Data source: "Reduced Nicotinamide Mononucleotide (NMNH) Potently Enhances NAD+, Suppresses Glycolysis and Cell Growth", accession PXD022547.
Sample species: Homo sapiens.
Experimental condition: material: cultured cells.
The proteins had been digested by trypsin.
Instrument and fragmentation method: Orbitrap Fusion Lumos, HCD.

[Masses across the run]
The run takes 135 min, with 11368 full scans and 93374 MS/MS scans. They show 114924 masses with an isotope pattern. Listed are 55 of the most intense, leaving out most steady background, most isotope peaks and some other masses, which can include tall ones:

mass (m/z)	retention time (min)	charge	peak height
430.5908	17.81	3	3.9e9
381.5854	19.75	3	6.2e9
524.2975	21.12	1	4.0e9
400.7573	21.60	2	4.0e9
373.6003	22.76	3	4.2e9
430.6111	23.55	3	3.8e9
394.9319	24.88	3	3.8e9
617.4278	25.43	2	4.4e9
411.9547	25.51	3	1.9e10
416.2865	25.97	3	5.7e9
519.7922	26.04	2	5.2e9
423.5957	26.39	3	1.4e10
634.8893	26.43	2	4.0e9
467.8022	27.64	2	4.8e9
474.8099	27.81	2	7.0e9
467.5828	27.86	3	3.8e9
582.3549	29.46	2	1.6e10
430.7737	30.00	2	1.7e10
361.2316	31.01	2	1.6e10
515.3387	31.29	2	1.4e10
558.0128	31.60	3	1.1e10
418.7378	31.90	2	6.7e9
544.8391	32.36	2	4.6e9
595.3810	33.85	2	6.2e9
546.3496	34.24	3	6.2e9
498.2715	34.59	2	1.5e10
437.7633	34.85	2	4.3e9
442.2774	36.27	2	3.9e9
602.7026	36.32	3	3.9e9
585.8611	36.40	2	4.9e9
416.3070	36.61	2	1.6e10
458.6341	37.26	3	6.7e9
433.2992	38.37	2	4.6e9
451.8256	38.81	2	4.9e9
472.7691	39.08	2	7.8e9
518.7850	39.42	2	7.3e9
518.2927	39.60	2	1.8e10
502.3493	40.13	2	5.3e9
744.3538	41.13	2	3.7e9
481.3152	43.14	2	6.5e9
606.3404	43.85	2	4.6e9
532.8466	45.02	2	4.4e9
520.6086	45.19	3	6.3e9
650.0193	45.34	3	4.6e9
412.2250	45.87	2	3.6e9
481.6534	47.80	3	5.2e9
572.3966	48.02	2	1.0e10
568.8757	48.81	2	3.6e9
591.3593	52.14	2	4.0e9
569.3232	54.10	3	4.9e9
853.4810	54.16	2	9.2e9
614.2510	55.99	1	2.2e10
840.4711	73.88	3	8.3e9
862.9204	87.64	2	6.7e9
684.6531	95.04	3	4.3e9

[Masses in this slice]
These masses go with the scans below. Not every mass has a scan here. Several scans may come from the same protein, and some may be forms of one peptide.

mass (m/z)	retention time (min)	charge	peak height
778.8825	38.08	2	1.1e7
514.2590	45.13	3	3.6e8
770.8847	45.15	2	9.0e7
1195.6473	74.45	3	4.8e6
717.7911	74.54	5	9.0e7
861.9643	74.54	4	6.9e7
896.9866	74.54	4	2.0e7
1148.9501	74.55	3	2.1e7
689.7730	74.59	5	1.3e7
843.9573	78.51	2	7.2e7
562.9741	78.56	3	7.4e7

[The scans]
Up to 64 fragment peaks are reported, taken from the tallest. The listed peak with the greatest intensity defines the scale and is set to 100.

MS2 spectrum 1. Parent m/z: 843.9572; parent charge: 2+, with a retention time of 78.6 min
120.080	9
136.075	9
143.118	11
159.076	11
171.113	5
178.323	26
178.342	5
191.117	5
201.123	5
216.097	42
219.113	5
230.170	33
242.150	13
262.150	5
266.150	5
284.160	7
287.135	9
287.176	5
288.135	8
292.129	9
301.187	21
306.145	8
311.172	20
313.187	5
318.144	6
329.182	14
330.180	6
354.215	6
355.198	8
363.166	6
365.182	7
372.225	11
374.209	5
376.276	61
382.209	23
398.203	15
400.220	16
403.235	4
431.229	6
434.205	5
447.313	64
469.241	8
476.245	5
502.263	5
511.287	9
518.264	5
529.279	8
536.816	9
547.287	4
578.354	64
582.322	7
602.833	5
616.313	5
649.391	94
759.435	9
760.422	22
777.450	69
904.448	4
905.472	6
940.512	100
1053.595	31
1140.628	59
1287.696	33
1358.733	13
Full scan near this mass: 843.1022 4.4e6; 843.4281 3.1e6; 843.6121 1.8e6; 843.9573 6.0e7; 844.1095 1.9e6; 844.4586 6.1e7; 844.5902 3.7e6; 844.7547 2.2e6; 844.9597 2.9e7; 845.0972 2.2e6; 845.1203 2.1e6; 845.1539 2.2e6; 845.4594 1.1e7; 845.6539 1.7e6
Explained peaks:
mz,ion
376.276,y1 +K(tmt)
447.313,y2 +A
578.354,y3 +M
649.391,y4 +A
777.450,y5 +Q
940.512,y6 +Y
1053.595,y7 +L
1140.628,y8 +S
1287.696,y9 +F
1358.733,y10 +A
159.076,b2 +SA
216.097,b3 +G
329.182,b4 +L
400.220,b5 +A
547.287,b6 +F
760.422,y5-NH3
311.172,b4-H2O
382.209,b5-H2O
529.279,b6-H2O
616.313,b7-H2O
301.187,a4
372.225,a5
143.118,internal GL-CO
171.113,internal GL
191.117,internal AF-CO
201.123,internal SL
219.113,internal AF
242.150,internal AGL
288.135,internal AFS-H2O
292.129,internal YQ
306.145,internal AFS
313.187,internal AGLA
363.166,internal YQA
120.080,imm F
136.075,imm Y
230.170,tag ion
Match: SAGLAFSLYQAMAK(tmt) (99%)

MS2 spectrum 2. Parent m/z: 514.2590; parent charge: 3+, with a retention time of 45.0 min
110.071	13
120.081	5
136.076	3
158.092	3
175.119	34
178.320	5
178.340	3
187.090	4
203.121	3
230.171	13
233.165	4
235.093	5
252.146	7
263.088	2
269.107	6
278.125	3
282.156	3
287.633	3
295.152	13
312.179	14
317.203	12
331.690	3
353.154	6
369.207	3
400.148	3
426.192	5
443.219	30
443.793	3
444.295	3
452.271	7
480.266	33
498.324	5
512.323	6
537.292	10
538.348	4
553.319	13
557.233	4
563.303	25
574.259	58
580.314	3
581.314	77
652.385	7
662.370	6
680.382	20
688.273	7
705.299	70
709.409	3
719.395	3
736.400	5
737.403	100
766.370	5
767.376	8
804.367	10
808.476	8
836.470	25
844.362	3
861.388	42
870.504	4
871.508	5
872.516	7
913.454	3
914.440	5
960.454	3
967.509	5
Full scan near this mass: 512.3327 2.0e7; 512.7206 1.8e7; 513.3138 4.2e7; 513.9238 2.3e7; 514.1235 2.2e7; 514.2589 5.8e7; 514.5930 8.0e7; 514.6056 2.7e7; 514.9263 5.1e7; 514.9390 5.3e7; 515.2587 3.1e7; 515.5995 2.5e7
Explained peaks:
mz,ion
175.119,y1 +R
312.179,y2 +H
443.219,y3 +M
574.259,y4 +M
287.633,y4(2+)
705.299,y5 +M
353.154,y5(2+)
804.367,y6 +V
861.388,y7 +G
960.454,y8 +V
317.203,b1 +(tmt)-S
480.266,b2 +Y
581.314,b3 +T
680.382,b4 +V
737.403,b5 +G
836.470,b6 +V
967.509,b7 +M
158.092,y1-NH3
295.152,y2-NH3
426.192,y3-NH3
557.233,y4-NH3
688.273,y5-NH3
844.362,y7-NH3
563.303,b3-H2O
662.370,b4-H2O
719.395,b5-H2O
452.271,a2
553.319,a3
652.385,a4
709.409,a5
808.476,a6
235.093,internal MM-CO
263.088,internal MM
269.107,internal MH
400.148,internal MMH
110.071,imm H
136.076,imm Y
230.171,tag ion
Match: (tmt)-SYTVGVMMMHR (99%)

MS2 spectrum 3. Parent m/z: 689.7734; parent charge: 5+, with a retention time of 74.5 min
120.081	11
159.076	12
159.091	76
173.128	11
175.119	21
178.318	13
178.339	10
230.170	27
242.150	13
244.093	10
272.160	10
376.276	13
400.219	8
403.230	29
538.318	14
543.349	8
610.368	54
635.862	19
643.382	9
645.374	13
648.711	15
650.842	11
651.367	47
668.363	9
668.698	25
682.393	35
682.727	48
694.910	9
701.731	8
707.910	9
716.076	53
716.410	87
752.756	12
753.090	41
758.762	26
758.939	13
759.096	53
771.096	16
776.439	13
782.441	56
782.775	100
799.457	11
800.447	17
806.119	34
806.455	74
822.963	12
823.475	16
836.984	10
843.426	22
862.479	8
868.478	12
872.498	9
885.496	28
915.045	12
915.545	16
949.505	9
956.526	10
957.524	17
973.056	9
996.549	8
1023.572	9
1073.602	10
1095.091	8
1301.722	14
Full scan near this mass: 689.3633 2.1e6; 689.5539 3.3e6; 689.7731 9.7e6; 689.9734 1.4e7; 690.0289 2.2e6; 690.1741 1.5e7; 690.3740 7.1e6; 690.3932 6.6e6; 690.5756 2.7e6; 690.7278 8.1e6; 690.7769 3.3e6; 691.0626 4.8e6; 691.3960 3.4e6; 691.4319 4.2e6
Explained peaks:
mz,ion
175.119,y1 +R
403.230,y3 +VE
538.318,y7(2+)
1301.722,y9 +PE
651.367,y9(2+)
707.910,y10(2+) +L
915.045,y12(2+) +GK(tmt)
610.368,y12(3+)
648.711,y13(3+) +D
682.393,y14(3+) +T
1073.602,y15(2+) +T
716.076,y15(3+)
758.762,y16(3+) +Q
782.441,y17(3+) +A
806.119,y18(3+) +A
159.076,b2 +SA
272.160,b3 +L
400.219,b4 +Q
843.426,b8
159.091,imm W
230.170,tag ion
682.727,y14(3+) isotope
716.410,y15(3+) isotope
759.096,y16(3+) isotope
782.775,y17(3+) isotope
806.455,y18(3+) isotope
915.545,y12(2+) isotope
Match: SALQSINEWAAQTTDGK(tmt)LPEVTK(tmt)DVER (99%)

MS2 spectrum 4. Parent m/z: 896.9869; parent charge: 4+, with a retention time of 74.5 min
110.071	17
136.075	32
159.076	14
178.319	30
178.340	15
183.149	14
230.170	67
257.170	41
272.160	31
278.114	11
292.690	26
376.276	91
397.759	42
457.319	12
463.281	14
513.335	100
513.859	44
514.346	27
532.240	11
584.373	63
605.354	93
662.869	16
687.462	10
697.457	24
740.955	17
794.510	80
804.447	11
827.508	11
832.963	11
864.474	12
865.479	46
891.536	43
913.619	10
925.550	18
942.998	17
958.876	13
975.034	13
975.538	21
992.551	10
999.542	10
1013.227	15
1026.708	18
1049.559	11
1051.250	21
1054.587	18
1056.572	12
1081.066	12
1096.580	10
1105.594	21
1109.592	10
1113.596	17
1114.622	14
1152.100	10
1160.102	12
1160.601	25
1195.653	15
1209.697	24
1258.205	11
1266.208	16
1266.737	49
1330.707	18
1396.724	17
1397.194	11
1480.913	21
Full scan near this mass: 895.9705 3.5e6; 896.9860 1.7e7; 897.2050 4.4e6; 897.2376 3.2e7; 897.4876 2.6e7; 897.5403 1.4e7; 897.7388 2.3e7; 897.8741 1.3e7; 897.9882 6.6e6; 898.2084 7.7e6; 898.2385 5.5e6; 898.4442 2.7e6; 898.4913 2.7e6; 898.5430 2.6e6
Explained peaks:
mz,ion
376.276,y1 +K(tmt)
513.335,y2 +H
257.170,y2(2+)
584.373,y3 +A
292.690,y3(2+)
697.457,y4 +L
794.510,y5 +P
397.759,y5(2+)
925.550,y6 +M
463.281,y6(2+)
1054.587,y7 +E
1266.737,y9 +IV
827.508,y15(3+)
159.076,b2 +TG
272.160,b3 +L
1160.102,b15(2+)
1330.707,b18(2+) +IVE
532.240,b5-NH3
1195.653,prec(3+)
278.114,internal YN
110.071,imm H
136.075,imm Y
230.170,tag ion
1160.601,b15(2+) isotope
Match: TGLYNYYDDEK(tmt)EK(tmt)LQIVEMPLAHK(tmt) (90%)

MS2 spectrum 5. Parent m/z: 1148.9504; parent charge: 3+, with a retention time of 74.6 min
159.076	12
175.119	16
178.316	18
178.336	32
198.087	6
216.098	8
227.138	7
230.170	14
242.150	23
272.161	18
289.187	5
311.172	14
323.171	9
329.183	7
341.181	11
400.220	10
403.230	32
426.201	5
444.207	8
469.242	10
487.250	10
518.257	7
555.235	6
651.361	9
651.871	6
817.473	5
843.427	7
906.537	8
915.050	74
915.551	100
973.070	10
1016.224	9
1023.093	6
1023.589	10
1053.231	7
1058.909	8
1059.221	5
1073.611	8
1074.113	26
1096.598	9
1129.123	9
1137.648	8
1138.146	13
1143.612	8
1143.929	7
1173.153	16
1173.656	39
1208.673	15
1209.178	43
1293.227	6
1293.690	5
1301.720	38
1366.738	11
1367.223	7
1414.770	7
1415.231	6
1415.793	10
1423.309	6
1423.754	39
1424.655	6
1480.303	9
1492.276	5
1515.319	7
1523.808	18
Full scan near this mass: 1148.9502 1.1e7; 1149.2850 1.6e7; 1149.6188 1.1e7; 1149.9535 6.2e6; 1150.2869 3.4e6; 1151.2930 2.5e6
Same neutral mass as scan 3, in a different charge state and at about the same time. Shared peaks include that scan's b4, b8, y1, y3, y9, y9(2+), y12(2+) and y15(2+).
Explained peaks:
mz,ion
175.119,y1 +R
403.230,y3 +VE
518.257,y4 +D
1301.720,y9
651.361,y9(2+)
915.050,y12(2+) +GK(tmt)L
1023.093,y14(2+) +TD
1073.611,y15(2+) +T
1137.648,y16(2+) +Q
1173.153,y17(2+) +A
1208.673,y18(2+) +A
159.076,b2 +SA
272.161,b3 +L
400.220,b4 +Q
487.250,b5 +S
843.427,b8 +INE
906.537,y12-NH3(2+)
1129.123,y16-NH3(2+)
469.242,b5-H2O
311.172,internal LQS-H2O
329.183,internal LQS
444.207,internal SINE
230.170,tag ion
915.551,y12(2+) isotope
1023.589,y14(2+) isotope
1138.146,y16(2+) isotope
1173.656,y17(2+) isotope
1209.178,y18(2+) isotope
Match: SALQSINEWAAQTTDGK(tmt)LPEVTK(tmt)DVER (99%)

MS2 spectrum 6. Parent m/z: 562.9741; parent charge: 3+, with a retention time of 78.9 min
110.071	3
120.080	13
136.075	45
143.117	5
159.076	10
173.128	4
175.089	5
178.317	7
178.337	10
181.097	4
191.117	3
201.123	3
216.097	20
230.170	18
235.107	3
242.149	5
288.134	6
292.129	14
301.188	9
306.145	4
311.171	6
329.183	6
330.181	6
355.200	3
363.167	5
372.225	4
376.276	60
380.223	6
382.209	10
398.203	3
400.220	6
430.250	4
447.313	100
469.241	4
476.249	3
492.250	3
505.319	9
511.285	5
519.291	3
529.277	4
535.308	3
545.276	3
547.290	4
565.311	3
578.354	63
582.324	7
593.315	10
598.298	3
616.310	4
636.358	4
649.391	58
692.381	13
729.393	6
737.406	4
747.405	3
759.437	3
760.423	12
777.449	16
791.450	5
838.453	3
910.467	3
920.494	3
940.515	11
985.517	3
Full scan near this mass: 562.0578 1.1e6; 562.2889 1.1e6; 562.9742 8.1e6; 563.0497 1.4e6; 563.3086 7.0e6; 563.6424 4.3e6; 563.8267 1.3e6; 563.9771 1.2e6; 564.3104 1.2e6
The same neutral mass as scan 1, in a different charge state and at about the same time. Shared peaks include scan 1's b5, b6, y1, y2, y3, y4, y5 and y6.
Explained peaks:
mz,ion
376.276,y1 +K(tmt)
447.313,y2 +A
578.354,y3 +M
649.391,y4 +A
777.449,y5 +Q
940.515,y6 +Y
159.076,b2 +SA
216.097,b3 +G
329.183,b4 +L
400.220,b5 +A
547.290,b6 +F
747.405,b8 +SL
910.467,b9 +Y
760.423,y5-NH3
311.171,b4-H2O
382.209,b5-H2O
529.277,b6-H2O
616.310,b7-H2O
729.393,b8-H2O
301.188,a4
372.225,a5
519.291,a6
173.128,internal SL-CO
201.123,internal SL
235.107,internal FS
242.149,internal AGL
288.134,internal AFS-H2O
292.129,internal YQ
306.145,internal AFS
363.167,internal YQA
476.249,internal LYQA
120.080,imm F
136.075,imm Y
230.170,tag ion
Match: SAGLAFSLYQAMAK(tmt) (99%)

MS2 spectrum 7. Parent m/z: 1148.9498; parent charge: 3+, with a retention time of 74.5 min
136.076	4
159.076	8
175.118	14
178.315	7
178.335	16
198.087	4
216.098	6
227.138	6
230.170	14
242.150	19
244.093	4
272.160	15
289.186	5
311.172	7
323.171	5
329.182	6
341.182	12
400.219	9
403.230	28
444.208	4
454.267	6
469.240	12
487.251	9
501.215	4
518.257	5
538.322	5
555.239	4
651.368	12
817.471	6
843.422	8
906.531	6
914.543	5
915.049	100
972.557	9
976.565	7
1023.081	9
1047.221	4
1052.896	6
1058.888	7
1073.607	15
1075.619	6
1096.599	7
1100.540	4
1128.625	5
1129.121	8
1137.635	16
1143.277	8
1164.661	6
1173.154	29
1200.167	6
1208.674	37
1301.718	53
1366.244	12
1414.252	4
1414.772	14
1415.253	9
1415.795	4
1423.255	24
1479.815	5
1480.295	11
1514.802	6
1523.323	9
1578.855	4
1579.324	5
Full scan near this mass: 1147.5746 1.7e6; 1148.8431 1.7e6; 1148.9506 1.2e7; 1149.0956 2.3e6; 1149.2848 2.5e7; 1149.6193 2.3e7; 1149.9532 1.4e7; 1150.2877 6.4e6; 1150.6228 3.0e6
The same precursor as scan 5 and at about the same time. The peaks in common include scan 5's y9, y9(2+), y12(2+), y14(2+), y15(2+), y16(2+), y17(2+) and y18(2+).
Explained peaks:
mz,ion
175.118,y1 +R
403.230,y3 +VE
518.257,y4 +D
976.565,y6 +TK(tmt)
1075.619,y7 +V
538.322,y7(2+)
1301.718,y9 +PE
651.368,y9(2+)
915.049,y12(2+) +GK(tmt)L
972.557,y13(2+) +D
1023.081,y14(2+) +T
1073.607,y15(2+) +T
1137.635,y16(2+) +Q
1173.154,y17(2+) +A
1208.674,y18(2+) +A
1366.244,y20(2+) +EW
1423.255,y21(2+) +N
1479.815,y22(2+) +I
1523.323,y23(2+) +S
159.076,b2 +SA
272.160,b3 +L
400.219,b4 +Q
487.251,b5 +S
843.422,b8 +INE
1100.540,b10 +WA
906.531,y12-NH3(2+)
1128.625,y16-H2O(2+)
1129.121,y16-NH3(2+)
1164.661,y17-NH3(2+)
1200.167,y18-NH3(2+)
1414.252,y21-H2O(2+)
1514.802,y23-NH3(2+)
1578.855,y24-NH3(2+)
469.240,b5-H2O
1143.277,prec-NH3(3+)
198.087,internal QS-H2O
216.098,internal QS
242.150,internal LQ
244.093,internal NE
311.172,internal LQS-H2O
329.182,internal LQS
444.208,internal SINE
230.170,tag ion
Match: SALQSINEWAAQTTDGK(tmt)LPEVTK(tmt)DVER (99%)

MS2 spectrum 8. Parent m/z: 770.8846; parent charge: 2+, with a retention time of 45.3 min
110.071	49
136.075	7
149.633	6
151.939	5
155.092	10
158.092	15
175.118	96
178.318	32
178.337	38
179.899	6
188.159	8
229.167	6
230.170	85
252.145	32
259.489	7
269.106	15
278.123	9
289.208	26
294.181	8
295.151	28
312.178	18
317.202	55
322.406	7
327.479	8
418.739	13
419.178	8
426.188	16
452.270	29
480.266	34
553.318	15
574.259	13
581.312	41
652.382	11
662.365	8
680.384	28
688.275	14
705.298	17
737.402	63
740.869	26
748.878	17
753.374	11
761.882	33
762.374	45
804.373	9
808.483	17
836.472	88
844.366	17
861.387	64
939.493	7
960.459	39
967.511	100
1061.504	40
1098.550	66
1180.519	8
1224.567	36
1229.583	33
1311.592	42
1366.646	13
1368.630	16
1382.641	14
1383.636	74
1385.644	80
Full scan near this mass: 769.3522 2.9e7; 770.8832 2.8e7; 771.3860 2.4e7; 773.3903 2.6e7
Same neutral mass as scan 2, at another charge and at about the same time. Shared peaks include that scan's b7, y1, y2, y4, y5, y6, y7 and y8.
Explained peaks:
mz,ion
175.118,y1 +R
312.178,y2 +H
574.259,y4 +MM
705.298,y5 +M
804.373,y6 +V
861.387,y7 +G
960.459,y8 +V
1061.504,y9 +T
1224.567,y10 +Y
317.202,b1 +(tmt)-S
480.266,b2 +Y
581.312,b3 +T
680.384,b4 +V
737.402,b5 +G
836.472,b6 +V
967.511,b7 +M
1098.550,b8 +M
1229.583,b9 +M
1366.646,b10 +H
158.092,y1-NH3
295.151,y2-NH3
426.188,y3-NH3
688.275,y5-NH3
844.366,y7-NH3
662.365,b4-H2O
289.208,a1
452.270,a2
553.318,a3
652.382,a4
761.882,prec-H2O(2+)
762.374,prec-NH3(2+)
269.106,internal MH
419.178,internal GVMM
110.071,imm H
136.075,imm Y
230.170,tag ion
Match: (tmt)-SYTVGVMMMHR (99%)

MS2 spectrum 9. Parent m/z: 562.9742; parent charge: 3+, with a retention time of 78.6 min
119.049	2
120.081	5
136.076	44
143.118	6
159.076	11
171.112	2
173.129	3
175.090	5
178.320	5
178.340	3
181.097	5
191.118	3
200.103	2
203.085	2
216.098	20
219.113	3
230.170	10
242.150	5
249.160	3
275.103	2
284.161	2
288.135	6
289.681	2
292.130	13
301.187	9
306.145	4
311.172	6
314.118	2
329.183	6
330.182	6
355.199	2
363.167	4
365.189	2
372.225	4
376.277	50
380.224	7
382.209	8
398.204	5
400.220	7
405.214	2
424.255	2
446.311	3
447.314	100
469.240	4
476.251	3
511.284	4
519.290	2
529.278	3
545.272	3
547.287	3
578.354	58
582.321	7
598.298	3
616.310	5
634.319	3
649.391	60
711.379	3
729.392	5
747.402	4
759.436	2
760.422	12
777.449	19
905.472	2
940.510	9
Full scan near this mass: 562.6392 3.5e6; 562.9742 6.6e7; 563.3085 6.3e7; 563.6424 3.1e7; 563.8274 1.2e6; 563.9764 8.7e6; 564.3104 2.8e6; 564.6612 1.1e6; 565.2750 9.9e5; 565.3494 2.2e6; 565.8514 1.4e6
The same precursor as scan 6 and at about the same time. The peaks in common include that scan's b6, b8, y1, y2, y3, y4, y5 and y6.
Explained peaks:
mz,ion
376.277,y1 +K(tmt)
447.314,y2 +A
578.354,y3 +M
289.681,y3(2+)
649.391,y4 +A
777.449,y5 +Q
940.510,y6 +Y
159.076,b2 +SA
216.098,b3 +G
329.183,b4 +L
400.220,b5 +A
547.287,b6 +F
634.319,b7 +S
747.402,b8 +L
760.422,y5-NH3
311.172,b4-H2O
382.209,b5-H2O
529.278,b6-H2O
616.310,b7-H2O
729.392,b8-H2O
301.187,a4
372.225,a5
519.290,a6
143.118,internal GL-CO
171.112,internal GL
175.090,internal AM-CO
191.118,internal AF-CO
200.103,internal QA
203.085,internal AM
219.113,internal AF
242.150,internal AGL
288.135,internal AFS-H2O
292.130,internal YQ
306.145,internal AFS
363.167,internal YQA
405.214,internal LYQ
476.251,internal LYQA
120.081,imm F
136.076,imm Y
230.170,tag ion
Match: SAGLAFSLYQAMAK(tmt) (99%)

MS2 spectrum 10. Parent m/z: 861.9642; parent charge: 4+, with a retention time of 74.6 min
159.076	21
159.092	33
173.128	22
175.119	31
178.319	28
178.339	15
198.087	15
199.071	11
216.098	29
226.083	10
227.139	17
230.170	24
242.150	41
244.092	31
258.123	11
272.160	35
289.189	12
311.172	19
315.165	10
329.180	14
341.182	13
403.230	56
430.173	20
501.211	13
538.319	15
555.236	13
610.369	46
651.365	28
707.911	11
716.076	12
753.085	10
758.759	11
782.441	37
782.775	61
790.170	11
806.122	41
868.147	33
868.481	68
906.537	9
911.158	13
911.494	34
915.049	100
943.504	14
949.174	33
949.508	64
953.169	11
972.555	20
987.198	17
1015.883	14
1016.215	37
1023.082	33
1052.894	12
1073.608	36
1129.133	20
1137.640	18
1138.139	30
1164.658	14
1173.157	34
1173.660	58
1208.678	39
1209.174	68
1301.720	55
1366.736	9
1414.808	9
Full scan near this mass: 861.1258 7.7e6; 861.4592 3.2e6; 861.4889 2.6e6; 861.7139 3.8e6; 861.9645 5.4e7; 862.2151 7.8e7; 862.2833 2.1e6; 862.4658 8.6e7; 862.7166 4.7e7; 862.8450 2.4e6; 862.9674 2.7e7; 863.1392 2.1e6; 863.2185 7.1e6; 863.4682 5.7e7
The same neutral mass as scan 7, in a different charge state and at about the same time. Recurring here: that scan's y9(2+), y12(2+), y13(2+), y14(2+), y15(2+), y16(2+), y17(2+) and y18(2+).
Explained peaks:
mz,ion
175.119,y1 +R
403.230,y3 +VE
538.319,y7(2+)
1301.720,y9 +PE
651.365,y9(2+)
1414.808,y10 +L
707.911,y10(2+)
915.049,y12(2+) +GK(tmt)
610.369,y12(3+)
972.555,y13(2+) +D
1023.082,y14(2+) +T
1073.608,y15(2+) +T
716.076,y15(3+)
1137.640,y16(2+) +Q
758.759,y16(3+)
1173.157,y17(2+) +A
782.441,y17(3+)
1208.678,y18(2+) +A
806.122,y18(3+)
868.147,y19(3+) +W
911.158,y20(3+) +E
949.174,y21(3+) +N
1015.883,y23(3+) +SI
159.076,b2 +SA
272.160,b3 +L
906.537,y12-NH3(2+)
1129.133,y16-NH3(2+)
198.087,internal QS-H2O
216.098,internal QS
226.083,internal NE-H2O
242.150,internal LQ
244.092,internal NE
258.123,internal WA
311.172,internal LQS-H2O
315.165,internal SIN
329.180,internal LQS
430.173,internal NEW
501.211,internal NEWA
159.092,imm W
230.170,tag ion
782.775,y17(3+) isotope
868.481,y19(3+) isotope
911.494,y20(3+) isotope
949.508,y21(3+) isotope
1016.215,y23(3+) isotope
1138.139,y16(2+) isotope
1173.660,y17(2+) isotope
1209.174,y18(2+) isotope
Match: SALQSINEWAAQTTDGK(tmt)LPEVTK(tmt)DVER (99%)

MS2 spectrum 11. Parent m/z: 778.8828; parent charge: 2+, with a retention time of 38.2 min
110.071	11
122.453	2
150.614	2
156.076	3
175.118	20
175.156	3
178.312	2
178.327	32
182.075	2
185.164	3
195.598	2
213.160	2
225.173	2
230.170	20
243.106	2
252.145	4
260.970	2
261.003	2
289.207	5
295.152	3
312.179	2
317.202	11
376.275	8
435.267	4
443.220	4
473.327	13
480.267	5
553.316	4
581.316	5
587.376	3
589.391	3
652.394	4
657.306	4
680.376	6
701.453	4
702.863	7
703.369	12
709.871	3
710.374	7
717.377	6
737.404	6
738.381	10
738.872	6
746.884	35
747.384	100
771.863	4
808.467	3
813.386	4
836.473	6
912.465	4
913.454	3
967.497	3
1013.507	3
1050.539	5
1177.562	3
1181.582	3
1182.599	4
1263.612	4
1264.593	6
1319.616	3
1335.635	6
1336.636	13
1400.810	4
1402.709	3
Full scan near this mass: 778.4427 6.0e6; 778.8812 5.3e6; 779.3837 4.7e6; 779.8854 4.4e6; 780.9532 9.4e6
Against scan 2, this peptide measures about 16.00 Da heavier. Recurring here: scan 2's b2, b3, b4, b5, b6, y1, y2 and y3.
Explained peaks:
mz,ion
175.118,y1 +R
312.179,y2 +H
443.220,y3 +M
317.202,b1 +(tmt)-S
480.267,b2 +Y
581.316,b3 +T
680.376,b4 +V
737.404,b5 +G
836.473,b6 +V
295.152,y2-NH3
813.386,y7-CH4SO
1013.507,y9-CH4SO
289.207,a1
553.316,a3
746.884,prec-CH4SO(2+)
110.071,imm H
230.170,tag ion
Match: (tmt)-SYTVGVMM(ox)MHR (75%) / (tmt)-SYTVGVM(ox)MMHR (20%)

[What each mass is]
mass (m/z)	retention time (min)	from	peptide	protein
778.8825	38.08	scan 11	(tmt)-SYTVGVMM(ox)MHR (site uncertain)	SERPINH1
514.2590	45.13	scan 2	(tmt)-SYTVGVMMMHR	SERPINH1
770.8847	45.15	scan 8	(tmt)-SYTVGVMMMHR	SERPINH1
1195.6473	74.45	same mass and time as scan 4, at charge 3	TGLYNYYDDEK(tmt)EK(tmt)LQIVEMPLAHK(tmt)	SERPINH1
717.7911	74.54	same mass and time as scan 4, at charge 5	TGLYNYYDDEK(tmt)EK(tmt)LQIVEMPLAHK(tmt)	SERPINH1
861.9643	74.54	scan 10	SALQSINEWAAQTTDGK(tmt)LPEVTK(tmt)DVER	SERPINH1
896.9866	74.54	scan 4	TGLYNYYDDEK(tmt)EK(tmt)LQIVEMPLAHK(tmt)	SERPINH1
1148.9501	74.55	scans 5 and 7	SALQSINEWAAQTTDGK(tmt)LPEVTK(tmt)DVER	SERPINH1
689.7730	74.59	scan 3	SALQSINEWAAQTTDGK(tmt)LPEVTK(tmt)DVER	SERPINH1
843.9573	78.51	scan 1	SAGLAFSLYQAMAK(tmt)	SERPINH1
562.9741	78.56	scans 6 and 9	SAGLAFSLYQAMAK(tmt)	SERPINH1

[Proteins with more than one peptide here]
- Scans 1, 2, 3, 4, 5, 6, 7, 8, 9, 10 and 11: 4 peptides of Serpin H1 (SERPINH1, P50454). These scans cover residues 47-60, 168-194 and 229-263 of its 418 residues.